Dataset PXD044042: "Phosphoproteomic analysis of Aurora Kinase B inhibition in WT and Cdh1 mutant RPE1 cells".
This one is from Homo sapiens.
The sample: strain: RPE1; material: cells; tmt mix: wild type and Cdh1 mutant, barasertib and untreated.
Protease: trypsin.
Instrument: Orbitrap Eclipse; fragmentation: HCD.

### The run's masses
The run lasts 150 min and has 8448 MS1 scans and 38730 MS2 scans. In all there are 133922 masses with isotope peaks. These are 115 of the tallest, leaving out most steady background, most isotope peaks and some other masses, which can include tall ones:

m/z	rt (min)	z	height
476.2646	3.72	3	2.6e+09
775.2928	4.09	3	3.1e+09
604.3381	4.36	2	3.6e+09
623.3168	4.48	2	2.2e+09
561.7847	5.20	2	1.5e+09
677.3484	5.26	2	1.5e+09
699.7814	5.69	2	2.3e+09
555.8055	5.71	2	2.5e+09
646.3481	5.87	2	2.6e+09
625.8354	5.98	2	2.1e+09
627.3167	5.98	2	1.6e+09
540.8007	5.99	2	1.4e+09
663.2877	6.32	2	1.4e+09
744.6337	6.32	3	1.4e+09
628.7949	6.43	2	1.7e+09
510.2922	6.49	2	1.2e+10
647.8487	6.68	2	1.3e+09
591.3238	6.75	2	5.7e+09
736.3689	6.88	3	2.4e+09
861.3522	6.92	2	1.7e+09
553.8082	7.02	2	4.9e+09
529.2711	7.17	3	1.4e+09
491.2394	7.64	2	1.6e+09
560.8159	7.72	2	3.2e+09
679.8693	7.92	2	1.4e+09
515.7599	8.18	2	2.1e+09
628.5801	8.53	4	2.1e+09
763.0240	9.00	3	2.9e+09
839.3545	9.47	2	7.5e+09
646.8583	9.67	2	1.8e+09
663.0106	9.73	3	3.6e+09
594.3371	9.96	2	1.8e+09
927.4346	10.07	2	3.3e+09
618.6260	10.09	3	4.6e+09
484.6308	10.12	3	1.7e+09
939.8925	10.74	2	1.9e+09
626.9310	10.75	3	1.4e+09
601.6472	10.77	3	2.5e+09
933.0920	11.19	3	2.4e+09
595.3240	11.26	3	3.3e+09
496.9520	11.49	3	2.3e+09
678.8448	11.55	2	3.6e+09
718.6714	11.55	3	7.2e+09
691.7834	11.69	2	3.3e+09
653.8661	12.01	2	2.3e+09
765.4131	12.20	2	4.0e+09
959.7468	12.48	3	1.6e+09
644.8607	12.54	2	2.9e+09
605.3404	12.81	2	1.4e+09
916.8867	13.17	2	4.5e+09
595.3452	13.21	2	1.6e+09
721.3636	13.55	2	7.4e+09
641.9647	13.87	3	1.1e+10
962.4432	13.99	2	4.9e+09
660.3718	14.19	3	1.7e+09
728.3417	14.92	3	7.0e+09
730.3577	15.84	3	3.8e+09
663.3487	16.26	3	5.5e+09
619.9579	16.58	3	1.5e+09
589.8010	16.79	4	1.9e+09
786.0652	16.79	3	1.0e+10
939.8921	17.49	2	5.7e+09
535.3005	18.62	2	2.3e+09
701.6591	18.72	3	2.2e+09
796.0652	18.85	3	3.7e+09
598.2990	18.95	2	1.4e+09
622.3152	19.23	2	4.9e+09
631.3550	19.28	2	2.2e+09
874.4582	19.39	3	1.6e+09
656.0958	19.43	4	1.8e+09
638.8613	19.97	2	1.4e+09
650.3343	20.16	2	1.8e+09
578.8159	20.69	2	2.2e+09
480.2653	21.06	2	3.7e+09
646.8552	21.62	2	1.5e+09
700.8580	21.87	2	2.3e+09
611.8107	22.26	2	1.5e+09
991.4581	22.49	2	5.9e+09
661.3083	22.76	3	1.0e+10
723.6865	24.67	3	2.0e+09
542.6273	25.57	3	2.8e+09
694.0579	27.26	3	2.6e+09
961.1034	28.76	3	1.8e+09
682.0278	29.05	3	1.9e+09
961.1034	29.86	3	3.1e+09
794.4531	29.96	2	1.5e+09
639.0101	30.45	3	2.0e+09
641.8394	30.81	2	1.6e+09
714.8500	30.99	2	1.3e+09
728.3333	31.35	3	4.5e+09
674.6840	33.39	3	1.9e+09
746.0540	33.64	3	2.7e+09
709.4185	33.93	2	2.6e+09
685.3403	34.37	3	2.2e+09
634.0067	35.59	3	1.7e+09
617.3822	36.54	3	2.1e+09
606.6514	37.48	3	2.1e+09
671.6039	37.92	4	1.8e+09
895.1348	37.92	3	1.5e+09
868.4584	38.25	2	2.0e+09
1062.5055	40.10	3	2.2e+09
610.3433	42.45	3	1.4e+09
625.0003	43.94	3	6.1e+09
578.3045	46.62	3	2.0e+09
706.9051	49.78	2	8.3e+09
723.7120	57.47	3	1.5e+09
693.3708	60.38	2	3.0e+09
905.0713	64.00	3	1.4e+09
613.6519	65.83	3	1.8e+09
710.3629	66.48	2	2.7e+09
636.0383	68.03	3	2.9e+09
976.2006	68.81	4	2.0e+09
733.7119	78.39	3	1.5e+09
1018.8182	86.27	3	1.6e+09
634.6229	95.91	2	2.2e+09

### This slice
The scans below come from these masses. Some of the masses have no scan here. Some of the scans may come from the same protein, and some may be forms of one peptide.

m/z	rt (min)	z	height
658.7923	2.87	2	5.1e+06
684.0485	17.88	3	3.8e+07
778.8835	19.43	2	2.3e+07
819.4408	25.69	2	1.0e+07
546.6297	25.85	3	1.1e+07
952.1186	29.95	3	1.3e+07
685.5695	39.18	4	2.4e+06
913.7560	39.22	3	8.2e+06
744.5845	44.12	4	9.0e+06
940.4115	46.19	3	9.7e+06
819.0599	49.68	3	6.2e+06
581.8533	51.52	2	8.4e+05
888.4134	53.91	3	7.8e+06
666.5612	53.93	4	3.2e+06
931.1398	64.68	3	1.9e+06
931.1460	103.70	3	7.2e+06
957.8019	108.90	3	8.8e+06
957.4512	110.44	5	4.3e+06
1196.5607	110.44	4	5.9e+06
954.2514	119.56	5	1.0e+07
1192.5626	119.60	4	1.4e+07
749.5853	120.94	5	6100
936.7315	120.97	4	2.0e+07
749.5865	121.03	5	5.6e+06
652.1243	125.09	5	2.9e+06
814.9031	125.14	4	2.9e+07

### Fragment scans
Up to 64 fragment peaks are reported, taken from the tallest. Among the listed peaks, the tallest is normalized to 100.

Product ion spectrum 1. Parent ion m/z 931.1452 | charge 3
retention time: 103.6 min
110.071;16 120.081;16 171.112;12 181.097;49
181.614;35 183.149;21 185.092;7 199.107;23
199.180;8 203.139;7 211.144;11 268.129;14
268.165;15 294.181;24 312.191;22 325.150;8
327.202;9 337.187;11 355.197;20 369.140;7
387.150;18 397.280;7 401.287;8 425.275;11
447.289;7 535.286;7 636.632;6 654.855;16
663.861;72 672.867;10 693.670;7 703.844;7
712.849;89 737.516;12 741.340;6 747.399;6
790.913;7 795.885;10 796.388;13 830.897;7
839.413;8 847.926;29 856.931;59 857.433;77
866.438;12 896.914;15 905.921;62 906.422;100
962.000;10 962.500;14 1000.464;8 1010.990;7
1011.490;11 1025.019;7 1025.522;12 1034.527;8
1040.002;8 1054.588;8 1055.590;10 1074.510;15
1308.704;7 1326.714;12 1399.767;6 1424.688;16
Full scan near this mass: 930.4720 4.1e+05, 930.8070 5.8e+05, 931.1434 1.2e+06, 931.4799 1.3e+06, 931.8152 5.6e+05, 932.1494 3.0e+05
Fragment annotation:
- 203.139: y2
- 737.516: b1
- 1424.688: b8
- 712.849: b8++
- 905.921: b12++
- 1010.990: b14++
- 447.289: b3-H3PO4++
- 1326.714: b8-H3PO4
- 663.861: b8-H3PO4++
- 703.844: b8-H2O++
- 795.885: b10-H2O++
- 856.931: b12-H3PO4++
- 896.914: b12-H2O++
- 962.000: b14-H3PO4++
- 1074.510: b16-NH3++
- 268.165: internal-PLG
- 294.181: internal-PTL-H2O
- 312.191: internal-PTL
- 355.197: internal-PLGS
- 387.150: internal-DPSS
- 425.275: internal-PTLL
- 796.388: b10-H2O++ M+1
- 857.433: b12-H3PO4++ M+1
- 906.422: b12++ M+1
- 962.500: b14-H3PO4++ M+1
- 1011.490: b14++ M+1
Candidate: [TMTpro]-K[TMTpro]SS[Phospho]SSSGDPSSDPLGSPTLLAL (low, 45%); else [TMTpro]-K[TMTpro]S[Phospho]SSSSGDPSSDPLGSPTLLAL (very low, 25%); else [TMTpro]-K[TMTpro]SSSSS[Phospho]GDPSSDPLGSPTLLAL (very low, 5%); else [TMTpro]-K[TMTpro]SSSS[Phospho]SGDPSSDPLGSPTLLAL (very low, 5%)
Positional isomers that this scan does not fully resolve.
From: Fos-related antigen 1 (FOSL1, P15407)

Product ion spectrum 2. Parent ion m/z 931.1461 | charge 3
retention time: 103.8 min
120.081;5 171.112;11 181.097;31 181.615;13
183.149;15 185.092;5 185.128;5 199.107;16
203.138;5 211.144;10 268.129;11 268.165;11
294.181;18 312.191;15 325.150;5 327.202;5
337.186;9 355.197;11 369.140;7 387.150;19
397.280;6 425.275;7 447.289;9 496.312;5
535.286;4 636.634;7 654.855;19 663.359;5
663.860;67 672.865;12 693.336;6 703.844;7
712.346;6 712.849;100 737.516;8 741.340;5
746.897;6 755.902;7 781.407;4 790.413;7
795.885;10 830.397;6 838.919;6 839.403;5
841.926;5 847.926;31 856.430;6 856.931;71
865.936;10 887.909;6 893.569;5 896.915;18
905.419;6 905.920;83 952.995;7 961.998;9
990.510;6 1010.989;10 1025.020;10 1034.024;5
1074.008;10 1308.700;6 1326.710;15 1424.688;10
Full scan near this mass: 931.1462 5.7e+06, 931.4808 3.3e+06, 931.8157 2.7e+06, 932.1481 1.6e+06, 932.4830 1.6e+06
Fragment annotation:
- 203.138: y2
- 737.516: b1
- 1424.688: b8
- 712.849: b8++
- 905.920: b12++
- 1010.989: b14++
- 185.128: y2-H2O
- 893.569: b3-H3PO4
- 447.289: b3-H3PO4++
- 1326.710: b8-H3PO4
- 663.860: b8-H3PO4++
- 703.844: b8-H2O++
- 755.902: b10-H3PO4++
- 795.885: b10-H2O++
- 839.403: b11-H2O++
- 856.931: b12-H3PO4++
- 896.915: b12-H2O++
- 961.998: b14-H3PO4++
- 990.510: b15-H3PO4++
- 1034.024: b16-H3PO4++
- 1074.008: b16-H2O++
- 171.112: internal-LG
- 181.097: internal-PT-H2O
- 183.149: internal-PL-CO
- 185.092: internal-PS
- 199.107: internal-PT
- 211.144: internal-PL
- 268.165: internal-PLG
- 294.181: internal-PTL-H2O
- 312.191: internal-PTL
- 355.197: internal-PLGS
- 387.150: internal-DPSS
- 425.275: internal-PTLL
- 496.312: internal-PTLLA
Candidate: [TMTpro]-K[TMTpro]SS[Phospho]SSSGDPSSDPLGSPTLLAL (low, 40%); else [TMTpro]-K[TMTpro]S[Phospho]SSSSGDPSSDPLGSPTLLAL (very low, 30%); else [TMTpro]-K[TMTpro]SSSSS[Phospho]GDPSSDPLGSPTLLAL (very low, 5%); else [TMTpro]-K[TMTpro]SSSS[Phospho]SGDPSSDPLGSPTLLAL (very low, 5%)
Positional isomers that this scan does not fully resolve.
From: Fos-related antigen 1 (FOSL1, P15407)

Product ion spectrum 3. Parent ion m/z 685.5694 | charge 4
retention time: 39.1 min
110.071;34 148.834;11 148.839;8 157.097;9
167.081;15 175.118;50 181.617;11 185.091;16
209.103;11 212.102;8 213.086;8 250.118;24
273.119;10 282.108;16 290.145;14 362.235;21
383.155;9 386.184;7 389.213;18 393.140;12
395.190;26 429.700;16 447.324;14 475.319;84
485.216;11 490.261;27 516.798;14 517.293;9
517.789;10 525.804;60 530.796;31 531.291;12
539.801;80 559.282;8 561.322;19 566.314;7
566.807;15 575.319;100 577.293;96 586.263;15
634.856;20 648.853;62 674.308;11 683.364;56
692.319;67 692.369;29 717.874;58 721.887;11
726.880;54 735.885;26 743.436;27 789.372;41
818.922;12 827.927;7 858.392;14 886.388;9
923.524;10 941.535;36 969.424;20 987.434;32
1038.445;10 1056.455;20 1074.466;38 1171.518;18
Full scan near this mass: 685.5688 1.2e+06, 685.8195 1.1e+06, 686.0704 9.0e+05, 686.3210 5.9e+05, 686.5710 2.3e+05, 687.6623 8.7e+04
Fragment annotation:
- 175.118: y1
- 290.145: y2
- 389.213: y3
- 490.261: y4
- 577.293: y5
- 692.319: y6
- 789.372: y7
- 395.190: y7++
- 362.235: b1
- 475.319: b2
- 743.436: b5
- 941.535: b7
- 539.801: b8++
- 575.319: b9++
- 648.853: b10++
- 692.369: b11++
- 735.885: b12++
- 827.927: b14++
- 273.119: y2-NH3
- 559.282: y5-H2O
- 674.308: y6-H2O
- 386.184: y7-H2O++
- 858.392: y8-H3PO4
- 429.700: y8-H3PO4++
- 987.434: y9-H3PO4
- 1074.466: y10-H3PO4
- 1171.518: y11-H3PO4
- 586.263: y11-H3PO4++
- 923.524: b7-H2O
- 530.796: b8-H2O++
- 531.291: b8-NH3++
- 566.314: b9-H2O++
- 566.807: b9-NH3++
- 683.364: b11-H2O++
- 726.880: b12-H2O++
- 818.922: b14-H2O++
- 447.324: a2
- 157.097: internal-SP-CO
- 167.081: internal-SP-H2O
- 185.091: internal-SP
- 209.103: internal-HA
- 212.102: internal-PN
- 213.086: internal-PD
- 110.071: H immonium
Candidate: [TMTpro]-GLPNGPTHAFSSPSES[Phospho]PDSTVDR (very high, 99%)
From: Ankyrin repeat domain-containing protein 50 (ANKRD50, Q9ULJ7)

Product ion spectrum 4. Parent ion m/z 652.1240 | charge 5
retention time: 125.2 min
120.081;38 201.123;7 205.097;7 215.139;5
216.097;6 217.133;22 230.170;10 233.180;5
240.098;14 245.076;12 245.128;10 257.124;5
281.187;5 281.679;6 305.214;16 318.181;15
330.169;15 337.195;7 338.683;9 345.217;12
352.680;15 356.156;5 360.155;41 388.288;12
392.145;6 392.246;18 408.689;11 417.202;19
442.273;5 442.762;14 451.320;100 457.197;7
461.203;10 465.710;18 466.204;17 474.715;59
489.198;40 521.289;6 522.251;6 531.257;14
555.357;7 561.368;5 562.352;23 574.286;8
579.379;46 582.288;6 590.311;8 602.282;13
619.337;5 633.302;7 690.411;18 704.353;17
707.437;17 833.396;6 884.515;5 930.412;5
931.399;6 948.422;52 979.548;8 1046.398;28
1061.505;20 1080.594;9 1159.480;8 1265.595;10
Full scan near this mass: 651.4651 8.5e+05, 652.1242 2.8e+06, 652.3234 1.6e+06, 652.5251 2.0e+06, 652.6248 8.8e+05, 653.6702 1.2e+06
Fragment annotation:
- 451.320: y1
- 579.379: y2
- 707.437: y3
- 979.548: y6
- 1080.594: y7
- 392.246: b1
- 521.289: b2
- 1046.398: b6
- 1159.480: b7
- 561.368: y2-H2O
- 562.352: y2-NH3
- 281.679: y2-NH3++
- 690.411: y3-NH3
- 590.311: b3-H3PO4
- 704.353: b4-H3PO4
- 833.396: b5-H3PO4
- 948.422: b6-H3PO4
- 1061.505: b7-H3PO4
- 1265.595: b9-H3PO4
- 205.097: internal-FG
- 215.139: internal-IT
- 216.097: internal-SQ
- 217.133: internal-PF-CO
- 245.076: internal-ED
- 245.128: internal-PF
- 257.124: internal-QQ
- 318.181: internal-LFG
- 360.155: internal-PFD
- 392.145: internal-FDE
- 489.198: internal-PFDE
- 602.282: internal-PFDEI
- 120.081: F immonium
- 305.214: cleaved tag
Candidate: [TMTpro]-SES[Phospho]NEDLFGLVPFDEITGSQQQK[TMTpro] (very high, 99%)
From: BMP-2-inducible protein kinase (BMP2K, Q9NSY1)

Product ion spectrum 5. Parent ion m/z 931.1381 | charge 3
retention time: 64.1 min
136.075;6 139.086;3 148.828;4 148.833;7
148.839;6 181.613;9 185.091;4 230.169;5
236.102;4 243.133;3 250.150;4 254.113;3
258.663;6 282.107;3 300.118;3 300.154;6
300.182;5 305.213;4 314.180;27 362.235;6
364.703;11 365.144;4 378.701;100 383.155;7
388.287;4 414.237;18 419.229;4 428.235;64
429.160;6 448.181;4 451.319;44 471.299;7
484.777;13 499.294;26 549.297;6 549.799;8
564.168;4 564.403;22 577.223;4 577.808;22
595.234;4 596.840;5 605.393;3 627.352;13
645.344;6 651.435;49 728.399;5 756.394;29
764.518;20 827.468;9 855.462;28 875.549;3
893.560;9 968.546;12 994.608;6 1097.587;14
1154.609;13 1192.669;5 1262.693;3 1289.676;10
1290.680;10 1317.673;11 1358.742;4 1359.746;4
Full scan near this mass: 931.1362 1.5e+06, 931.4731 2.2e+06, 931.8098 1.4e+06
Fragment annotation:
- 451.319: y1
- 564.403: y2
- 651.435: y3
- 764.518: y4
- 893.560: y5
- 994.608: y6
- 362.235: b1
- 499.294: b2
- 250.150: b2++
- 627.352: b3
- 314.180: b3++
- 756.394: b4
- 378.701: b4++
- 855.462: b5
- 428.235: b5++
- 968.546: b6
- 484.777: b6++
- 1097.587: b7
- 549.297: b7++
- 1154.609: b8
- 577.808: b8++
- 1317.673: b9
- 875.549: y5-H2O
- 1192.669: y8-H3PO4
- 596.840: y8-H3PO4++
- 419.229: b5-H2O++
- 471.299: a2
- 728.399: a4
- 827.468: a5
- 1289.676: a9
- 185.091: internal-PS
- 243.133: internal-LE
- 300.154: internal-LEG
- 136.075: Y immonium
- 305.213: cleaved tag
- 549.799: b7++ M+1
- 1290.680: a9 M+1
Candidate: [TMTpro]-GHQEVLEGYPSS[Phospho]ETELSLK[TMTpro] (moderate, 75%); else [TMTpro]-GHQEVLEGYPS[Phospho]SETELSLK[TMTpro] (very low, 20%)
Positional isomers that this scan does not fully resolve.
From: Ankyrin repeat domain-containing protein 50 (ANKRD50, Q9ULJ7)

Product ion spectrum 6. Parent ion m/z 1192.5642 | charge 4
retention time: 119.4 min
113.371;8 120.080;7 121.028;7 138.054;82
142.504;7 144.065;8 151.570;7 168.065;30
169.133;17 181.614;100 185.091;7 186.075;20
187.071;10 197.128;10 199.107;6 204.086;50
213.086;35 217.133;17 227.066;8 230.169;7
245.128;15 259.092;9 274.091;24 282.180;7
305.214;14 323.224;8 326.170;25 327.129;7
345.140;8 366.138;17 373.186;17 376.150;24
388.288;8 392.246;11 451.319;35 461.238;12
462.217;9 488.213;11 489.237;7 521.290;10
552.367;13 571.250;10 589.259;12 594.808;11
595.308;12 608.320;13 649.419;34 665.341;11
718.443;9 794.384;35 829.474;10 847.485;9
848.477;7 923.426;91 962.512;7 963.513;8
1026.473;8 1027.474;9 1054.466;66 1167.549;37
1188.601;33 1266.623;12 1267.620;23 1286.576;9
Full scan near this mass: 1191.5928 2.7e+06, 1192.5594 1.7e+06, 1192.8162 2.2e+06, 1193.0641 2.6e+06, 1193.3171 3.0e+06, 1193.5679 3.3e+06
Fragment annotation:
- 451.319: y1
- 552.367: y2
- 649.419: y3
- 1286.576: y8
- 392.246: b1
- 521.290: b2
- 608.320: b3
- 665.341: b4
- 794.384: b5
- 923.426: b6
- 1054.466: b7
- 1167.549: b8
- 1266.623: b9
- 718.443: y4-H3PO4
- 847.485: y5-H3PO4
- 962.512: y6-H3PO4
- 1188.601: y8-H3PO4
- 594.808: y8-H3PO4++
- 1026.473: a7
- 326.170: internal-PVE
- 327.129: internal-QDT-H2O
- 345.140: internal-QDT
- 373.186: internal-PFQ
- 376.150: internal-PDY
- 488.213: internal-PFQD
- 489.237: internal-LPDY
- 589.259: internal-PFQDT
- 120.080: F immonium
- 305.214: cleaved tag
- 595.308: y8-H3PO4++ M+1
- 963.513: y6-H3PO4 M+1
- 1027.474: a7 M+1
Candidate: [TMTpro]-SESGEEMLVPFQDTPVEVEQNTELPDYLPEDES[Phospho]PTK[TMTpro] (high, 90%)
From: Armadillo repeat-containing protein 1 (ARMC1, Q9NVT9)

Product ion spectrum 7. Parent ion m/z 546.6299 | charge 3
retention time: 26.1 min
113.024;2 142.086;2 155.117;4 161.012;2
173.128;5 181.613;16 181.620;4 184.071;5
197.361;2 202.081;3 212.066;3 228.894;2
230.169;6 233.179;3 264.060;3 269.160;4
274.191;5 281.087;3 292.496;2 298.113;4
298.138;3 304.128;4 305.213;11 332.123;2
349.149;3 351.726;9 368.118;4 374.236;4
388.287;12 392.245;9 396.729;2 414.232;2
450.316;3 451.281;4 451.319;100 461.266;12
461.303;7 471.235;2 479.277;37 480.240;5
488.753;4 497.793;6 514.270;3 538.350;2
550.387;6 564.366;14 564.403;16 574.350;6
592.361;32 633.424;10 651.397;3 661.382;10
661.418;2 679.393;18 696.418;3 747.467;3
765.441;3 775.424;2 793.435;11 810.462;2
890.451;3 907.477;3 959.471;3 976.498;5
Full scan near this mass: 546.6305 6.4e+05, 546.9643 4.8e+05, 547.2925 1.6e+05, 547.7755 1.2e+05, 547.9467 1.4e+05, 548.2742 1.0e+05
Fragment annotation:
- 451.319: y1
- 564.403: y2
- 392.245: b1
- 479.277: b2
- 592.361: b3
- 679.393: b4
- 793.435: b5
- 907.477: b6
- 274.191: y2-NH3++
- 633.424: y3-H3PO4
- 747.467: y4-H3PO4
- 374.236: y4-H3PO4++
- 461.266: b2-H2O
- 574.350: b3-H2O
- 661.382: b4-H2O
- 775.424: b5-H2O
- 890.451: b6-NH3
- 976.498: b7-H3PO4
- 451.281: a2
- 564.366: a3
- 651.397: a4
- 765.441: a5
- 184.071: internal-SN-H2O
- 202.081: internal-SN
- 281.087: internal-S[Phospho]L
- 305.213: cleaved tag
Candidate: [TMTpro]-SSLSNNS[Phospho]LK[TMTpro] (very high, 99%)
From: Ankyrin repeat domain-containing protein 50 (ANKRD50, Q9ULJ7)

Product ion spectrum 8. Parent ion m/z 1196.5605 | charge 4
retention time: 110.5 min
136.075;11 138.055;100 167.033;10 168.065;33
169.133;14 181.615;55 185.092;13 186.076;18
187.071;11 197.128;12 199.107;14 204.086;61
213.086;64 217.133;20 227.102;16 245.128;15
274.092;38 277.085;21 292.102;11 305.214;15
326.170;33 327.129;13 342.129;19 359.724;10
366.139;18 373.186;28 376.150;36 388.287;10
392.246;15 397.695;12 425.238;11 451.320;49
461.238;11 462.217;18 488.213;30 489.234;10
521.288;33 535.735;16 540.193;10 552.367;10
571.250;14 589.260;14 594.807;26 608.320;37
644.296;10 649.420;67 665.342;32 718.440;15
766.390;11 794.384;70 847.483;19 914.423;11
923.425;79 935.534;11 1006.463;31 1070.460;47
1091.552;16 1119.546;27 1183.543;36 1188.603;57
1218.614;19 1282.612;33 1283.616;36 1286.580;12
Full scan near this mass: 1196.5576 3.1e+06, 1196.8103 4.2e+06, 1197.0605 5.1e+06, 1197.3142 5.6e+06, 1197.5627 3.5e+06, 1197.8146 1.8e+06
Against scan 6, this peptide measures about 15.99 Da heavier. The peaks in common include that scan's b3, b4, b5, b6, y1, y2, y3 and y8. Shifted by that mass: that scan's b7 to 1070.460, b8 to 1183.543, b9 to 1282.612.
Fragment annotation:
- 451.320: y1
- 552.367: y2
- 649.420: y3
- 1286.580: y8
- 392.246: b1
- 521.288: b2
- 608.320: b3
- 665.342: b4
- 794.384: b5
- 923.425: b6
- 1070.460: b7
- 1183.543: b8
- 1282.612: b9
- 718.440: y4-H3PO4
- 359.724: y4-H3PO4++
- 847.483: y5-H3PO4
- 1091.552: y7-H3PO4
- 1188.603: y8-H3PO4
- 594.807: y8-H3PO4++
- 1006.463: b7-CH4SO
- 1119.546: b8-CH4SO
- 1218.614: b9-CH4SO
- 766.390: a5
- 169.133: internal-VP-CO
- 185.092: internal-PD-CO
- 187.071: internal-GE
- 197.128: internal-VP
- 199.107: internal-TP
- 213.086: internal-PD
- 217.133: internal-PF-CO
- 227.102: internal-PE
- 245.128: internal-PF
- 277.085: internal-EM[Oxidation]
- 326.170: internal-PVE
- 342.129: internal-PED
- 373.186: internal-PFQ
- 376.150: internal-PDY
- 425.238: internal-PVEV
- 488.213: internal-PFQD
- 489.234: internal-EM[Oxidation]LV
- 589.260: internal-PFQDT
- 136.075: Y immonium
- 305.214: cleaved tag
- 1283.616: b9 M+1
Candidate: [TMTpro]-SESGEEM[Oxidation]LVPFQDTPVEVEQNTELPDYLPEDES[Phospho]PTK[TMTpro] (high, 90%)
From: Armadillo repeat-containing protein 1 (ARMC1, Q9NVT9)

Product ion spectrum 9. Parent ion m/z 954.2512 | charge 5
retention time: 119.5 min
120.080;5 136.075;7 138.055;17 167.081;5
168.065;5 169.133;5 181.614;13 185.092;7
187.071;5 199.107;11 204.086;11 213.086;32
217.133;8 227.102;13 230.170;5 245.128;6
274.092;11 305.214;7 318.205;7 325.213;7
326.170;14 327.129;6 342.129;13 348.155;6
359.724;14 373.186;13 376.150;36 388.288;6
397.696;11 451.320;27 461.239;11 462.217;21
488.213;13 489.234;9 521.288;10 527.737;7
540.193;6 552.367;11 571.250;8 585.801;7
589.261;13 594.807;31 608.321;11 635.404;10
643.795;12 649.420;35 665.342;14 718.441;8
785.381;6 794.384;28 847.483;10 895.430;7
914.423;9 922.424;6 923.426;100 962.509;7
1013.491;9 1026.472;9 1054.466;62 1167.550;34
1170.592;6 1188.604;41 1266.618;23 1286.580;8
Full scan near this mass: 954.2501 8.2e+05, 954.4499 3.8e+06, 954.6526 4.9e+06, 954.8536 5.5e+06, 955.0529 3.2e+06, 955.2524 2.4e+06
Same neutral mass as scan 6, in a different charge state and at about the same time. Shared peaks include that scan's b6, b7, b8, b9, y1, y2, y3 and y8.
Fragment annotation:
- 451.320: y1
- 552.367: y2
- 649.420: y3
- 325.213: y3++
- 1286.580: y8
- 643.795: y8++
- 521.288: b2
- 608.321: b3
- 665.342: b4
- 794.384: b5
- 923.426: b6
- 1054.466: b7
- 1167.550: b8
- 1266.618: b9
- 718.441: y4-H3PO4
- 359.724: y4-H3PO4++
- 847.483: y5-H3PO4
- 962.509: y6-H3PO4
- 1188.604: y8-H3PO4
- 594.807: y8-H3PO4++
- 895.430: a6
- 1026.472: a7
- 185.092: internal-PD-CO
- 187.071: internal-GE
- 199.107: internal-TP
- 213.086: internal-PD
- 217.133: internal-PF-CO
- 227.102: internal-PE
- 245.128: internal-PF
- 326.170: internal-PVE
- 342.129: internal-PED
- 373.186: internal-PFQ
- 376.150: internal-PDY
- 488.213: internal-PFQD
- 489.234: internal-LPDY
- 589.261: internal-PFQDT
- 120.080: F immonium
- 136.075: Y immonium
- 305.214: cleaved tag
Candidate: [TMTpro]-SESGEEMLVPFQDTPVEVEQNTELPDYLPEDES[Phospho]PTK[TMTpro] (high, 90%)
From: Armadillo repeat-containing protein 1 (ARMC1, Q9NVT9)

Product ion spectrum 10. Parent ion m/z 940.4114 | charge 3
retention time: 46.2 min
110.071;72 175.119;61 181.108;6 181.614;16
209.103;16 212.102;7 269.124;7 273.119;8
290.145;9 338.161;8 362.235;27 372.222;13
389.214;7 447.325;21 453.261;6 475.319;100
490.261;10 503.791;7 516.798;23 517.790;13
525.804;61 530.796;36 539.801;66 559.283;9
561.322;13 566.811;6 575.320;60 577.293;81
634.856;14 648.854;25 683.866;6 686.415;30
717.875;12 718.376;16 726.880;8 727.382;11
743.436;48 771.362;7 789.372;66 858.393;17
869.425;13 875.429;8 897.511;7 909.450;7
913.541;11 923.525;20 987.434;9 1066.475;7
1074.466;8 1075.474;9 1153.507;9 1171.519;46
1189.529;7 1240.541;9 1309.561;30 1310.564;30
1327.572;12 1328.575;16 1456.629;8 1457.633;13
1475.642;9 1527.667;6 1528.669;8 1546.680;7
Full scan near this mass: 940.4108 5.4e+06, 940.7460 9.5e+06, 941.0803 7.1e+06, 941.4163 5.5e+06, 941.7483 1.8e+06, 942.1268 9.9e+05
Against scan 3, the neutral mass is about 79.96 Da heavier. Recurring here: that scan's b9++, b10++, y1, y2, y3, y4, y5 and y7.
Fragment annotation:
- 175.119: y1
- 290.145: y2
- 389.214: y3
- 490.261: y4
- 577.293: y5
- 789.372: y7
- 362.235: b1
- 475.319: b2
- 686.415: b4
- 743.436: b5
- 539.801: b8++
- 575.320: b9++
- 648.854: b10++
- 273.119: y2-NH3
- 559.283: y5-H2O
- 771.362: y7-H2O
- 858.393: y8-H3PO4
- 987.434: y9-H3PO4
- 1074.466: y10-H3PO4
- 1171.519: y11-H3PO4
- 923.525: b7-H2O
- 530.796: b8-H2O++
- 566.811: b9-NH3++
- 726.880: b12-H3PO4++
- 447.325: a2
- 181.108: internal-HA-CO
- 209.103: internal-HA
- 212.102: internal-PN
- 269.124: internal-PNG
- 110.071: H immonium
- 727.382: b12-H3PO4++ M+1
- 1075.474: y10-H3PO4 M+1
Candidate: [TMTpro]-GLPNGPTHAFSS[Phospho]PSES[Phospho]PDSTVDR (high, 85%); else [TMTpro]-GLPNGPTHAFS[Phospho]SPSES[Phospho]PDSTVDR (very low, 15%)
Positional isomers that this scan does not fully resolve.
From: Ankyrin repeat domain-containing protein 50 (ANKRD50, Q9ULJ7)

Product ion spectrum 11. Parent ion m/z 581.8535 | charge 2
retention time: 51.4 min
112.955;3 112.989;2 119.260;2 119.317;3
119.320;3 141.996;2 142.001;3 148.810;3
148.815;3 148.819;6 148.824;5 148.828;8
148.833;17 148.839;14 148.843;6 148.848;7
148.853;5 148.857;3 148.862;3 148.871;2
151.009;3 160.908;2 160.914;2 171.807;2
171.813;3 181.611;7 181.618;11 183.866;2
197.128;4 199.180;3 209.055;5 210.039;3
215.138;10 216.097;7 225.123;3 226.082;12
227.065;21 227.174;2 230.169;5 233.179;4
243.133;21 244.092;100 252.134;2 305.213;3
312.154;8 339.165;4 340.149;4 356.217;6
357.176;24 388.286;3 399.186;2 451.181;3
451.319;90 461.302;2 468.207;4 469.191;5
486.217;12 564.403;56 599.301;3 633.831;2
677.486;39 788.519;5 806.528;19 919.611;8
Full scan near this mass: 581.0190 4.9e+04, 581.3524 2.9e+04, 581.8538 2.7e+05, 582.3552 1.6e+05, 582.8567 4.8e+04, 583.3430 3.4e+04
Fragment annotation:
- 451.319: y1
- 564.403: y2
- 677.486: y3
- 486.217: b5
- 599.301: b6
- 468.207: b5-H2O
- 305.213: cleaved tag
Candidate: [Acetyl]-ADSGLLLK[TMTpro] (high, 90%)
From: Polynucleotide 5'-hydroxyl-kinase NOL9 (NOL9, Q5SY16)

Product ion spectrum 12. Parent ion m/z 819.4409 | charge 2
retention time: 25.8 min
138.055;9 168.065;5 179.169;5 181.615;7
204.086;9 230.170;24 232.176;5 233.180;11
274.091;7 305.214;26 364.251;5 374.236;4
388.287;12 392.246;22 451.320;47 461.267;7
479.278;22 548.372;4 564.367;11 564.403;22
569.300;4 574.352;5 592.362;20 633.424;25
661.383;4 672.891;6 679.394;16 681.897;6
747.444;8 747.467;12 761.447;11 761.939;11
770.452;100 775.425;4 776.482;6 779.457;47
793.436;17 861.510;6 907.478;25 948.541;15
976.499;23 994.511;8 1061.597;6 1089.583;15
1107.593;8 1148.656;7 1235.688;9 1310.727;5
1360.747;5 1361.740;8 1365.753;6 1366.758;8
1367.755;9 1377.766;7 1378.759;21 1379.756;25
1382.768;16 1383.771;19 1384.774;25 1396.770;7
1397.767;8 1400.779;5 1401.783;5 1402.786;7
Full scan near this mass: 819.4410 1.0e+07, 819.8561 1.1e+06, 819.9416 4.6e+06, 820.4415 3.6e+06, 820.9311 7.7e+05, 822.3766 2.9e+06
Same neutral mass as scan 7, at another charge and at about the same time. The peaks in common include that scan's b1, b2, b3, b4, b5, b6, y1 and y2.
Fragment annotation:
- 451.320: y1
- 564.403: y2
- 392.246: b1
- 479.278: b2
- 592.362: b3
- 679.394: b4
- 793.436: b5
- 907.478: b6
- 633.424: y3-H3PO4
- 747.467: y4-H3PO4
- 374.236: y4-H3PO4++
- 861.510: y5-H3PO4
- 948.541: y6-H3PO4
- 1148.656: y8-H3PO4
- 461.267: b2-H2O
- 574.352: b3-H2O
- 661.383: b4-H2O
- 775.425: b5-H2O
- 976.499: b7-H3PO4
- 1089.583: b8-H3PO4
- 364.251: a1
- 564.367: a3
- 770.452: p-H3PO4++
- 305.214: cleaved tag
Candidate: [TMTpro]-SSLSNNS[Phospho]LK[TMTpro] (very high, 99%)
From: Ankyrin repeat domain-containing protein 50 (ANKRD50, Q9ULJ7)

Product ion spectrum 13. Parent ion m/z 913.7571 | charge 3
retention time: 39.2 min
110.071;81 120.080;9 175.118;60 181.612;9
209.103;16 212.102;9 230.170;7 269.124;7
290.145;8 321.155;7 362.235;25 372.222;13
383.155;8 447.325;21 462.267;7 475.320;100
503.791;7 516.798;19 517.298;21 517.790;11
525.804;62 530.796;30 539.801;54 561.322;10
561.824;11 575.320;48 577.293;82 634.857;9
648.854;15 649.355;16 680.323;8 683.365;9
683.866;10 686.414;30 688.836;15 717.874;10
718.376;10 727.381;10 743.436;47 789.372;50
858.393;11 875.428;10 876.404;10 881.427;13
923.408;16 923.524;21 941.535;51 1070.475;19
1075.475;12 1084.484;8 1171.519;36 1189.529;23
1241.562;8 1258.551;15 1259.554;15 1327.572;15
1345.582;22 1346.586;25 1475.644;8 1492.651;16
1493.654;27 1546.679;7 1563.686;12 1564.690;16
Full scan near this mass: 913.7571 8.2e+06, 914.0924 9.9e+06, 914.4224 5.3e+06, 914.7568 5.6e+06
The same neutral mass as scan 3, at another charge and at about the same time. A modification may sit on another residue here, which would move the fragments between the two sites. The peaks in common include scan 3's b7, b8++, b9++, b10++, y1, y2, y5 and y7.
Fragment annotation:
- 175.118: y1
- 290.145: y2
- 577.293: y5
- 789.372: y7
- 876.404: y8
- 1189.529: y11
- 362.235: b1
- 475.320: b2
- 686.414: b4
- 743.436: b5
- 941.535: b7
- 539.801: b8++
- 575.320: b9++
- 648.854: b10++
- 858.393: y8-H2O
- 1171.519: y11-H2O
- 1258.551: y12-H3PO4
- 1345.582: y13-H3PO4
- 1492.651: y14-H3PO4
- 1563.686: y15-H3PO4
- 923.524: b7-H2O
- 530.796: b8-H2O++
- 683.365: b11-H2O++
- 447.325: a2
- 209.103: internal-HA
- 212.102: internal-PN
- 269.124: internal-PNG
- 110.071: H immonium
- 120.080: F immonium
- 649.355: b10++ M+1
- 683.866: b11-H2O++ M+1
- 1259.554: y12-H3PO4 M+1
- 1346.586: y13-H3PO4 M+1
- 1493.654: y14-H3PO4 M+1
- 1564.690: y15-H3PO4 M+1
Candidate: [TMTpro]-GLPNGPTHAFSS[Phospho]PSESPDSTVDR (moderate, 65%); else [TMTpro]-GLPNGPTHAFSSPSES[Phospho]PDSTVDR (very low, 15%); else [TMTpro]-GLPNGPTHAFS[Phospho]SPSESPDSTVDR (very low, 10%); else [TMTpro]-GLPNGPTHAFSSPS[Phospho]ESPDSTVDR (very low, 5%)
Positional isomers that this scan does not fully resolve.
From: Ankyrin repeat domain-containing protein 50 (ANKRD50, Q9ULJ7)

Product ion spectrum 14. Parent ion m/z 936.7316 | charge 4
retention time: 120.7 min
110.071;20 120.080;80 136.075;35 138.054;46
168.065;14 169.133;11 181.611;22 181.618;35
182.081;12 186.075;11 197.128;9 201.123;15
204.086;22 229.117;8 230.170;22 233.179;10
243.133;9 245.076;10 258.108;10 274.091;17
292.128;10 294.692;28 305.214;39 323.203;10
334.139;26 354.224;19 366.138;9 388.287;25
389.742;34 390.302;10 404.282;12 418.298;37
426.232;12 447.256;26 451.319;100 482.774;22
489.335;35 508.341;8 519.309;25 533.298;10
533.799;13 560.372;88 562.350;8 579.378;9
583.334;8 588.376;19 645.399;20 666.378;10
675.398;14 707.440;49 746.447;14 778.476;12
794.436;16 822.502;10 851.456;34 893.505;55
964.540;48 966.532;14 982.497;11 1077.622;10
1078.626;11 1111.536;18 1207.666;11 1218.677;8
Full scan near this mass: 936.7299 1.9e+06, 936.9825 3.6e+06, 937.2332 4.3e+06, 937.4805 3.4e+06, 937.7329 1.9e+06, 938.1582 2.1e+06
Fragment annotation:
- 451.319: y1
- 588.376: y2
- 294.692: y2++
- 645.399: y3
- 323.203: y3++
- 746.447: y4
- 447.256: y5++
- 1218.677: y8
- 418.298: b1
- 489.335: b2
- 560.372: b3
- 707.440: b4
- 778.476: b5
- 893.505: b6
- 964.540: b7
- 1077.622: b8
- 390.302: a1
- 169.133: internal-PV-CO
- 197.128: internal-PV
- 201.123: internal-VE-CO
- 229.117: internal-VE
- 243.133: internal-LE
- 245.076: internal-DE
- 258.108: internal-ADA
- 334.139: internal-FAD
- 562.350: internal-EK[TMTpro]
- 110.071: H immonium
- 120.080: F immonium
- 305.214: cleaved tag
- 1078.626: b8 M+1
Candidate: [TMTpro]-LAAFADALEFADEEK[TMTpro]ES[Phospho]PVEFTGHK[TMTpro] (high, 95%)
From: Polynucleotide 5'-hydroxyl-kinase NOL9 (NOL9, Q5SY16)

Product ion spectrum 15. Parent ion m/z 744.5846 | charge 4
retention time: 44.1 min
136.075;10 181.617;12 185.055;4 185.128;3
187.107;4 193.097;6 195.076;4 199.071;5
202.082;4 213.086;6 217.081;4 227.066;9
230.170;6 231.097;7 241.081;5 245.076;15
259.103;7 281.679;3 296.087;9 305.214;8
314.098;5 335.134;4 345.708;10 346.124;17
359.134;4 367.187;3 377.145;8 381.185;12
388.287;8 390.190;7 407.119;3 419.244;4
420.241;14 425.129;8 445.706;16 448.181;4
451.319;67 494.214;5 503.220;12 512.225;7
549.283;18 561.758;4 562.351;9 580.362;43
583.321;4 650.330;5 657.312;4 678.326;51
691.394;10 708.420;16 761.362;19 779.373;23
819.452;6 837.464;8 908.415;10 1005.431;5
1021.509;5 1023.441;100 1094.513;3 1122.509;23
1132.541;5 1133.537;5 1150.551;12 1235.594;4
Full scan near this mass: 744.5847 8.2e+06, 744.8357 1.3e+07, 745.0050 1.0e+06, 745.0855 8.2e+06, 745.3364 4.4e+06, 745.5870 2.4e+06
Fragment annotation:
- 451.319: y1
- 580.362: y2
- 708.420: y3
- 837.464: y4
- 420.241: b1
- 549.283: b2
- 678.326: b3
- 779.373: b4
- 908.415: b5
- 1023.441: b6
- 1122.509: b7
- 1235.594: b8
- 562.351: y2-H2O
- 281.679: y2-H2O++
- 691.394: y3-NH3
- 345.708: y3-H2O++
- 819.452: y4-H2O
- 1021.509: y6-H3PO4
- 1150.551: y7-H3PO4
- 657.312: y8-H3PO4++
- 761.362: b4-H2O
- 1005.431: b6-H2O
- 650.330: a3
- 1094.513: a7
- 185.128: internal-LA
- 202.082: internal-SN
- 213.086: internal-ET-H2O
- 217.081: internal-ED-CO
- 227.066: internal-ED-H2O
- 231.097: internal-ET
- 245.076: internal-ED
- 259.103: internal-SNG
- 335.134: internal-NGY
- 346.124: internal-TED
- 136.075: Y immonium
- 305.214: cleaved tag
Candidate: [TMTpro]-DEETEDVLASNGYES[Phospho]DEQEK[TMTpro] (high, 90%); else [TMTpro]-DEETEDVLAS[Phospho]NGYESDEQEK[TMTpro] (very low, 5%)
Positional isomers that this scan does not fully resolve.
From: Syndetin (VPS50, Q96JG6)

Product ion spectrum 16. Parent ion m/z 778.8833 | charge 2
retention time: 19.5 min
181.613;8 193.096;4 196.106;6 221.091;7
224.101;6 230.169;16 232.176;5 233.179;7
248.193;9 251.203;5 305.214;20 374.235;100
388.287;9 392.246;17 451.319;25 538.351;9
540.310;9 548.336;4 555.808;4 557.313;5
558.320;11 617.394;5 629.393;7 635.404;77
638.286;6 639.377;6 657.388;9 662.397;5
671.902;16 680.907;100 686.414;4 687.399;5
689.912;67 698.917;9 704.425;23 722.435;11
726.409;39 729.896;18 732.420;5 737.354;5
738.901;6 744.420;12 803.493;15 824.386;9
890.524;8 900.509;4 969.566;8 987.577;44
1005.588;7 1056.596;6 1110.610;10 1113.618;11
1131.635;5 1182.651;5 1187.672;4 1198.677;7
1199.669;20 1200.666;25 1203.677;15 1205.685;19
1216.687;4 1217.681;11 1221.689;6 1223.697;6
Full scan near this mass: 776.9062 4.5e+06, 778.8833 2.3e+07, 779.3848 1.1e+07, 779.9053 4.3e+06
Fragment annotation:
- 451.319: y1
- 538.351: y2
- 635.404: y3
- 617.394: y3-H2O
- 704.425: y4-H3PO4
- 803.493: y5-H3PO4
- 890.524: y6-H3PO4
- 987.577: y7-H3PO4
- 558.320: b3-H3PO4
- 638.286: b3-H2O
- 657.388: b4-H3PO4
- 737.354: b4-H2O
- 824.386: b5-H3PO4
- 729.896: p-H3PO4++
- 305.214: cleaved tag
Candidate: [TMTpro]-S[Phospho]PSVS[Phospho]PSK[TMTpro] (very high, 99%)
From: Syndetin (VPS50, Q96JG6)

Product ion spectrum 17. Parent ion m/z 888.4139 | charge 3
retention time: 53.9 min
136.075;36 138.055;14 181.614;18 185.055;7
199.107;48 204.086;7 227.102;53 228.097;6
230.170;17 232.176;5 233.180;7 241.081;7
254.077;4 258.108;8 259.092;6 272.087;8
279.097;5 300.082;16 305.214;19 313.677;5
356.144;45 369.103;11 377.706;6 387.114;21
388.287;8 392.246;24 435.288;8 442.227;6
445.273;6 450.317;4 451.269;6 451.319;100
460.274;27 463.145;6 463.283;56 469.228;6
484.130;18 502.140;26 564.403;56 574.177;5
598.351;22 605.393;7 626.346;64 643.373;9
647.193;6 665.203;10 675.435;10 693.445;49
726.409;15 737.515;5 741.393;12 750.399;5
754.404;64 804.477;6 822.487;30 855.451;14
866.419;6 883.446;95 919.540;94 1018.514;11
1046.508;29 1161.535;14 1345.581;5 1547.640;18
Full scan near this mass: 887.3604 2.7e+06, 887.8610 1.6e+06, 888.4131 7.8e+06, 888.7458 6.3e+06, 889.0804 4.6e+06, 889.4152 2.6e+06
Fragment annotation:
- 451.319: y1
- 564.403: y2
- 693.445: y3
- 822.487: y4
- 919.540: y5
- 460.274: y5++
- 392.246: b1
- 463.283: b2
- 626.346: b3
- 754.404: b4
- 883.446: b5
- 1046.508: b6
- 1161.535: b7
- 675.435: y3-H2O
- 804.477: y4-H2O
- 451.269: y5-H2O++
- 445.273: b2-H2O
- 866.419: b5-NH3
- 1345.581: b9-H3PO4
- 1547.640: b11-H3PO4
- 435.288: a2
- 598.351: a3
- 726.409: a4
- 855.451: a5
- 1018.514: a6
- 199.107: internal-PE-CO
- 227.102: internal-PE
- 241.081: internal-EE-H2O
- 258.108: internal-QE
- 259.092: internal-EE
- 279.097: internal-YD
- 356.144: internal-PEE
- 469.228: internal-PEEL
- 136.075: Y immonium
- 305.214: cleaved tag
Candidate: [TMTpro]-SAYQEYDS[Phospho]DSDVPEELK[TMTpro] (moderate, 65%); else [TMTpro]-SAYQEYDSDS[Phospho]DVPEELK[TMTpro] (very low, 35%)
Positional isomers that this scan does not fully resolve.
From: Syndetin (VPS50, Q96JG6)

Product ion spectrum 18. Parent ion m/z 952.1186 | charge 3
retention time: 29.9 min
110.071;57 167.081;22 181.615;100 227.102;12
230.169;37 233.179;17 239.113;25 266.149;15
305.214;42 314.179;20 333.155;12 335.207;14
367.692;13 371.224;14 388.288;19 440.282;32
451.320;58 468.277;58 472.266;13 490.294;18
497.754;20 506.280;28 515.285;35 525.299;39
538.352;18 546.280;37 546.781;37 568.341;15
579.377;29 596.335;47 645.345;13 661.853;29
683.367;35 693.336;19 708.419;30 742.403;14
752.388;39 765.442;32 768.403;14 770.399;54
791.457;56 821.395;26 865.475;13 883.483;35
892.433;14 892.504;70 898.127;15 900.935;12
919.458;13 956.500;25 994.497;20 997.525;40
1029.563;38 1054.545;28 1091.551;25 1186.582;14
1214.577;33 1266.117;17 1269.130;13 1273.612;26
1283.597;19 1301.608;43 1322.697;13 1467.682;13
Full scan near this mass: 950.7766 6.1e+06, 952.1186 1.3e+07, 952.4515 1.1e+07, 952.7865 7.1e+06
Fragment annotation:
- 451.320: y1
- 579.377: y2
- 708.419: y3
- 956.500: y5
- 645.345: y8++
- 468.277: b1
- 525.299: b2
- 596.335: b3
- 683.367: b4
- 770.399: b5
- 883.483: b6
- 997.525: b7
- 1054.545: b8
- 1214.577: b9
- 1301.608: b10
- 791.457: y4-CH4SO
- 892.504: y5-CH4SO
- 1029.563: y6-CH4SO
- 752.388: b5-H2O
- 865.475: b6-H2O
- 1283.597: b10-H2O
- 1467.682: b12-H3PO4
- 900.935: b15-H3PO4++
- 440.282: a1
- 568.341: a3
- 742.403: a5
- 1186.582: a9
- 1273.612: a10
- 919.458: p-H3PO4+++
- 239.113: internal-HT
- 110.071: H immonium
- 305.214: cleaved tag
Candidate: [TMTpro]-YGASSLNGC[Carbamidomethyl]SPS[Phospho]PVHTM[Oxidation]EQK[TMTpro] (high, 85%); else [TMTpro]-YGASSLNGC[Carbamidomethyl]S[Phospho]PSPVHTM[Oxidation]EQK[TMTpro] (very low, 10%)
Positional isomers that this scan does not fully resolve.
From: Ankyrin repeat domain-containing protein 50 (ANKRD50, Q9ULJ7)

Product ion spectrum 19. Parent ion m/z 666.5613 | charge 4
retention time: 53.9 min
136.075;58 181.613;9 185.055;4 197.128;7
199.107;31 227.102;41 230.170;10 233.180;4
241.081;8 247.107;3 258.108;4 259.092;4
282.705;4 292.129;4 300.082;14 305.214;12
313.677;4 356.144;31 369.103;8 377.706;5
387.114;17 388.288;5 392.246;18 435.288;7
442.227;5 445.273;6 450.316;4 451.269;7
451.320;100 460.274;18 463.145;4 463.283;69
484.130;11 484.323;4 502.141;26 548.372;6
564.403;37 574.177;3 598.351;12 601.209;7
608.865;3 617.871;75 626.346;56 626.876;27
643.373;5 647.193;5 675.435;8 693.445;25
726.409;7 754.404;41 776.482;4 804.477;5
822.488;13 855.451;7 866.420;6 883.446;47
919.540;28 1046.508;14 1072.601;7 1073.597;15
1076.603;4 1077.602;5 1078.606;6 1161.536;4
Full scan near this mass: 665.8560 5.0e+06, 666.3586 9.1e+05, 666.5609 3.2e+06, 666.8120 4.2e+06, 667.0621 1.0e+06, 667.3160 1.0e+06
Fragment annotation:
- 451.320: y1
- 564.403: y2
- 282.705: y2++
- 693.445: y3
- 822.488: y4
- 919.540: y5
- 460.274: y5++
- 392.246: b1
- 463.283: b2
- 626.346: b3
- 754.404: b4
- 883.446: b5
- 1046.508: b6
- 1161.536: b7
- 675.435: y3-H2O
- 804.477: y4-H2O
- 451.269: y5-H2O++
- 445.273: b2-H2O
- 866.420: b5-NH3
- 435.288: a2
- 598.351: a3
- 726.409: a4
- 855.451: a5
- 197.128: internal-VP
- 199.107: internal-PE-CO
- 227.102: internal-PE
- 241.081: internal-EE-H2O
- 258.108: internal-QE
- 259.092: internal-EE
- 292.129: internal-YQ
- 356.144: internal-PEE
- 136.075: Y immonium
- 305.214: cleaved tag
Candidate: [TMTpro]-SAYQEYDS[Phospho]DSDVPEELK[TMTpro] (low, 55%); else [TMTpro]-SAYQEYDSDS[Phospho]DVPEELK[TMTpro] (low, 45%)
Positional isomers that this scan does not fully resolve.
From: Syndetin (VPS50, Q96JG6)

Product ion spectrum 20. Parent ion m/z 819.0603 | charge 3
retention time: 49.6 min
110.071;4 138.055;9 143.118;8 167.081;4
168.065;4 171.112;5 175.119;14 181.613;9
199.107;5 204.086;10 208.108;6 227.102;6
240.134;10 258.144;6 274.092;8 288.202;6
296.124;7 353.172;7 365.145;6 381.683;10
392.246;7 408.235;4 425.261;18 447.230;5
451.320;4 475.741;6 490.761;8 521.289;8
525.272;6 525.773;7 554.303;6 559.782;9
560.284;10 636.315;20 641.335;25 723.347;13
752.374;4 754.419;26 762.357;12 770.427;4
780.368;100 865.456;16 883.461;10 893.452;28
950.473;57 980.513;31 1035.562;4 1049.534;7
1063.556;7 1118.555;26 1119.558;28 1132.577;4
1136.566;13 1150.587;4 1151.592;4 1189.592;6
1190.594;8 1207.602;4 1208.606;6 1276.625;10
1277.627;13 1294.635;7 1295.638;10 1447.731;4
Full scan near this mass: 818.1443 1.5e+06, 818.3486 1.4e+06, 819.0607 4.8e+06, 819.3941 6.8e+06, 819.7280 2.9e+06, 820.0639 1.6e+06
Fragment annotation:
- 175.119: y1
- 288.202: y2
- 425.261: y3
- 554.303: y4
- 641.335: y5
- 754.419: y6
- 883.461: y7
- 980.513: y8
- 490.761: y8++
- 392.246: b1
- 521.289: b2
- 636.315: b3
- 723.347: b4
- 780.368: b5
- 893.452: b6
- 950.473: b7
- 1063.556: b8
- 1150.587: b9
- 408.235: y3-NH3
- 865.456: y7-H2O
- 1049.534: y9-H3PO4
- 525.272: y9-H3PO4++
- 1136.566: y10-H3PO4
- 1207.602: y11-H3PO4
- 1294.635: y12-H3PO4
- 762.357: b5-H2O
- 1132.577: b9-H2O
- 752.374: a5
- 1035.562: a8
- 143.118: internal-GI-CO
- 171.112: internal-GI
- 199.107: internal-PE-CO
- 227.102: internal-PE
- 240.134: internal-SGI-H2O
- 258.144: internal-SGI
- 110.071: H immonium
- 525.773: y9-H3PO4++ M+1
- 1151.592: b9 M+1
- 1208.606: y11-H3PO4 M+1
- 1295.638: y12-H3PO4 M+1
Candidate: [TMTpro]-SEDSGIGLSASS[Phospho]PELSEHLR (very high, 99%)
From: Protein DOP1B (DOP1B, Q9Y3R5)

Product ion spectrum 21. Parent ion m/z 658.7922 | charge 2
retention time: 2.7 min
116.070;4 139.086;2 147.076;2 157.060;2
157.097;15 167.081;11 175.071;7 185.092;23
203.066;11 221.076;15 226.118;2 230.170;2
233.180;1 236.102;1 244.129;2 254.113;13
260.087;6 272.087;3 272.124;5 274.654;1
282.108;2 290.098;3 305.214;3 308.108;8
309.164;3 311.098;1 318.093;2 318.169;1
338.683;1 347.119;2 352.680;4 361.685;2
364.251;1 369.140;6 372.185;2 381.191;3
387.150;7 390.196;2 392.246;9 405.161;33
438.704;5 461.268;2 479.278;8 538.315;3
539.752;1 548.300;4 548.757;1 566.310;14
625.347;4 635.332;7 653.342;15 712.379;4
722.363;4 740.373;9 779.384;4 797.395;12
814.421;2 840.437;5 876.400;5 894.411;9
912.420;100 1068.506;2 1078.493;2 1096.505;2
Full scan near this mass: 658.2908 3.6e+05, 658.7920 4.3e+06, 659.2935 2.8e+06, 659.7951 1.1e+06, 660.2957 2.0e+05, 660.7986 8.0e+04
Fragment annotation:
- 221.076: y2
- 308.108: y3
- 405.161: y4
- 392.246: b1
- 479.278: b2
- 566.310: b3
- 653.342: b4
- 740.373: b5
- 797.395: b6
- 912.420: b7
- 1096.505: b9
- 203.066: y2-H2O
- 290.098: y3-H2O
- 387.150: y4-H2O
- 461.268: b2-H2O
- 548.300: b3-H2O
- 635.332: b4-H2O
- 722.363: b5-H2O
- 779.384: b6-H2O
- 894.411: b7-H2O
- 1078.493: b9-H2O
- 364.251: a1
- 538.315: a3
- 625.347: a4
- 712.379: a5
- 1068.506: a9
- 147.076: internal-SS-CO
- 157.060: internal-SS-H2O
- 157.097: internal-PS-CO
- 167.081: internal-PS-H2O
- 175.071: internal-SS
- 185.092: internal-PS
- 254.113: internal-PSS-H2O
- 260.087: internal-SGD
- 272.124: internal-PSS
- 347.119: internal-SSGD
- 305.214: cleaved tag
Candidate: [TMTpro]-SSSSSGDPSSD (very high, 99%)
From: Fos-related antigen 1 (FOSL1, P15407)

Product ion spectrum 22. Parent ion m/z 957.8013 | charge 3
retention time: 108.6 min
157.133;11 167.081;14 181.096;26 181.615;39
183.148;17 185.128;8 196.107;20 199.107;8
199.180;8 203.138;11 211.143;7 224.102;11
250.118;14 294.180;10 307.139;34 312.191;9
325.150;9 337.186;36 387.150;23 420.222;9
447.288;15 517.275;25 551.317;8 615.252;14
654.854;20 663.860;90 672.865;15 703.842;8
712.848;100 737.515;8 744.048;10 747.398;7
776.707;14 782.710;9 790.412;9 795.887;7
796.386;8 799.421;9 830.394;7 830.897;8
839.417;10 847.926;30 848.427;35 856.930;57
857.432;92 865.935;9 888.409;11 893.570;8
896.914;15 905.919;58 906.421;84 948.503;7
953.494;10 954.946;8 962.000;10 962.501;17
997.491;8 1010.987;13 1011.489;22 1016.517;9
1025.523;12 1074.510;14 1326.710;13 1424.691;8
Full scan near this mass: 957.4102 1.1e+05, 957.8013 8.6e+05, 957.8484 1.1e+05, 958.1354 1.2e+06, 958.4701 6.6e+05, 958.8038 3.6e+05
Fragment annotation:
- 203.138: y2
- 737.515: b1
- 1424.691: b8
- 712.848: b8++
- 905.919: b12++
- 1010.987: b14++
- 185.128: y2-H2O
- 893.570: b3-H3PO4
- 447.288: b3-H3PO4++
- 1326.710: b8-H3PO4
- 663.860: b8-H3PO4++
- 703.842: b8-H2O++
- 795.887: b10-H2O++
- 799.421: b11-H3PO4++
- 856.930: b12-H3PO4++
- 896.914: b12-H2O++
- 962.000: b14-H3PO4++
- 294.180: internal-PTL-H2O
- 312.191: internal-PTL
- 387.150: internal-DPSS
- 796.386: b10-H2O++ M+1
- 857.432: b12-H3PO4++ M+1
- 906.421: b12++ M+1
- 962.501: b14-H3PO4++ M+1
- 1011.489: b14++ M+1
Candidate: [TMTpro]-K[TMTpro]SS[Phospho]SSSGDPSSDPLGS[Phospho]PTLLAL (very low, 30%); else [TMTpro]-K[TMTpro]S[Phospho]SSSSGDPSSDPLGS[Phospho]PTLLAL (very low, 30%); else [TMTpro]-K[TMTpro]SS[Phospho]SSSGDPSSDPLGSPT[Phospho]LLAL (very low, 10%); else [TMTpro]-K[TMTpro]S[Phospho]SSSSGDPSSDPLGSPT[Phospho]LLAL (very low, 10%)
Positional isomers that this scan does not fully resolve.
From: Fos-related antigen 1 (FOSL1, P15407), if the peptide is right

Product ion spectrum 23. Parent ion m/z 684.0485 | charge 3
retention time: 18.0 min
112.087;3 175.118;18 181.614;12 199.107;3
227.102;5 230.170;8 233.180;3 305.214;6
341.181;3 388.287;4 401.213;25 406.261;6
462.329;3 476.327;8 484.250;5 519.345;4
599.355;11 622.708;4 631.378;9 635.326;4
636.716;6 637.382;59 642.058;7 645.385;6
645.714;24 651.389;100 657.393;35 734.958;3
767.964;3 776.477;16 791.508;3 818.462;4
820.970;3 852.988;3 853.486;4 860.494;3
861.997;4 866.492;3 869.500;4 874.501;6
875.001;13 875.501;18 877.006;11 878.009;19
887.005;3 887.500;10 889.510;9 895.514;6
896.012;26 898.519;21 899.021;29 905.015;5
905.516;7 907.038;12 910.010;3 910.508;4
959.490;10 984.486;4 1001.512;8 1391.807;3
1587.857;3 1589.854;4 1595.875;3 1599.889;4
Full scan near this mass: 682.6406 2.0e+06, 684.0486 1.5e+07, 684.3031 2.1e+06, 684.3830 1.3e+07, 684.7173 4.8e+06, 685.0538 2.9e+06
Fragment annotation:
- 175.118: y1
- 401.213: y3
- 406.261: b1
- 519.345: b2
- 476.327: b3++
- 734.958: b7++
- 484.250: y4-H3PO4
- 1001.512: y8-H3PO4
- 776.477: b8-H3PO4++
- 651.389: p-H3PO4+++
- 112.087: R-NH3 immonium
- 305.214: cleaved tag
Candidate: [TMTpro]-TLK[TMTpro]PTYRT[Phospho]PER (very high, 99%)
From: BMP-2-inducible protein kinase (BMP2K, Q9NSY1) (or a close relative)

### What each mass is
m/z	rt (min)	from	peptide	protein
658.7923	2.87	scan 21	[TMTpro]-SSSSSGDPSSD	FOSL1
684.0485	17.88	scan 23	[TMTpro]-TLK[TMTpro]PTYRT[Phospho]PER	BMP2K (or a close relative)
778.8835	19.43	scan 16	[TMTpro]-S[Phospho]PSVS[Phospho]PSK[TMTpro]	VPS50
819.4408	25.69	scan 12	[TMTpro]-SSLSNNS[Phospho]LK[TMTpro]	ANKRD50
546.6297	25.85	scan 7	[TMTpro]-SSLSNNS[Phospho]LK[TMTpro]	ANKRD50
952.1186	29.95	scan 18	[TMTpro]-YGASSLNGC[Carbamidomethyl]SPS[Phospho]PVHTM[Oxidation]EQK[TMTpro] (site uncertain)	ANKRD50
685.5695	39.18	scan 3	[TMTpro]-GLPNGPTHAFSSPSES[Phospho]PDSTVDR	ANKRD50
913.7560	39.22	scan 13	[TMTpro]-GLPNGPTHAFSS[Phospho]PSESPDSTVDR (site uncertain)	ANKRD50
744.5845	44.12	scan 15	[TMTpro]-DEETEDVLASNGYES[Phospho]DEQEK[TMTpro] (site uncertain)	VPS50
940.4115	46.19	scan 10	[TMTpro]-GLPNGPTHAFSS[Phospho]PSES[Phospho]PDSTVDR (site uncertain)	ANKRD50
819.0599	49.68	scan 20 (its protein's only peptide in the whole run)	[TMTpro]-SEDSGIGLSASS[Phospho]PELSEHLR	DOP1B (rests on one peptide)
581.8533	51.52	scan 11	[Acetyl]-ADSGLLLK[TMTpro]	NOL9
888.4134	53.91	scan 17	[TMTpro]-SAYQEYDS[Phospho]DSDVPEELK[TMTpro] (site uncertain)	VPS50
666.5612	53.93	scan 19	[TMTpro]-SAYQEYDS[Phospho]DSDVPEELK[TMTpro] (site uncertain)	VPS50
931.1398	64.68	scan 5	[TMTpro]-GHQEVLEGYPSS[Phospho]ETELSLK[TMTpro] (site uncertain)	ANKRD50
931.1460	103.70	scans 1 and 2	[TMTpro]-K[TMTpro]SS[Phospho]SSSGDPSSDPLGSPTLLAL (site uncertain)	FOSL1
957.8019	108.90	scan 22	[TMTpro]-K[TMTpro]SS[Phospho]SSSGDPSSDPLGS[Phospho]PTLLAL (only a guess)	FOSL1, if the peptide is right
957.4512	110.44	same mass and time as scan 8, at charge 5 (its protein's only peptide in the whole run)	[TMTpro]-SESGEEM[Oxidation]LVPFQDTPVEVEQNTELPDYLPEDES[Phospho]PTK[TMTpro]	ARMC1 (rests on one peptide)
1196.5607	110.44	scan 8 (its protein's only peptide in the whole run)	[TMTpro]-SESGEEM[Oxidation]LVPFQDTPVEVEQNTELPDYLPEDES[Phospho]PTK[TMTpro]	ARMC1 (rests on one peptide)
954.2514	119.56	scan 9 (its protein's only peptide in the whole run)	[TMTpro]-SESGEEMLVPFQDTPVEVEQNTELPDYLPEDES[Phospho]PTK[TMTpro]	ARMC1 (rests on one peptide)
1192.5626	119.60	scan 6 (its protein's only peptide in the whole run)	[TMTpro]-SESGEEMLVPFQDTPVEVEQNTELPDYLPEDES[Phospho]PTK[TMTpro]	ARMC1 (rests on one peptide)
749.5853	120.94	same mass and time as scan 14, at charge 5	[TMTpro]-LAAFADALEFADEEK[TMTpro]ES[Phospho]PVEFTGHK[TMTpro]	NOL9
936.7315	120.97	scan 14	[TMTpro]-LAAFADALEFADEEK[TMTpro]ES[Phospho]PVEFTGHK[TMTpro]	NOL9
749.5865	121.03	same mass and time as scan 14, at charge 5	[TMTpro]-LAAFADALEFADEEK[TMTpro]ES[Phospho]PVEFTGHK[TMTpro]	NOL9
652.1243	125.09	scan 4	[TMTpro]-SES[Phospho]NEDLFGLVPFDEITGSQQQK[TMTpro]	BMP2K
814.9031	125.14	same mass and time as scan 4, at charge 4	[TMTpro]-SES[Phospho]NEDLFGLVPFDEITGSQQQK[TMTpro]	BMP2K

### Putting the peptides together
- Scans 1, 2 and 21: 2 peptides of Fos-related antigen 1 (FOSL1, P15407). These scans cover residues 250-271 of its 271 residues. Scan 22 may belong here too.
- Scans 3, 5, 7, 10, 12, 13 and 18: 4 peptides of Ankyrin repeat domain-containing protein 50 (ANKRD50, Q9ULJ7). These scans cover residues 1100-1119, 1152-1174, 1177-1185 and 1389-1407 of its 1429 residues.
- Scans 4 and 23: 2 peptides of BMP-2-inducible protein kinase (BMP2K, Q9NSY1). These scans cover residues 947-969 and 1007-1017 of its 1161 residues. 1 of the peptides could also come from a close relative.
- Scans 11 and 14: 2 peptides of Polynucleotide 5'-hydroxyl-kinase NOL9 (NOL9, Q5SY16). These scans cover residues 2-9 and 471-495 of its 702 residues.
- Scans 15, 16, 17 and 19: 3 peptides of Syndetin (VPS50, Q96JG6). These scans cover residues 494-501 and 532-568 of its 964 residues.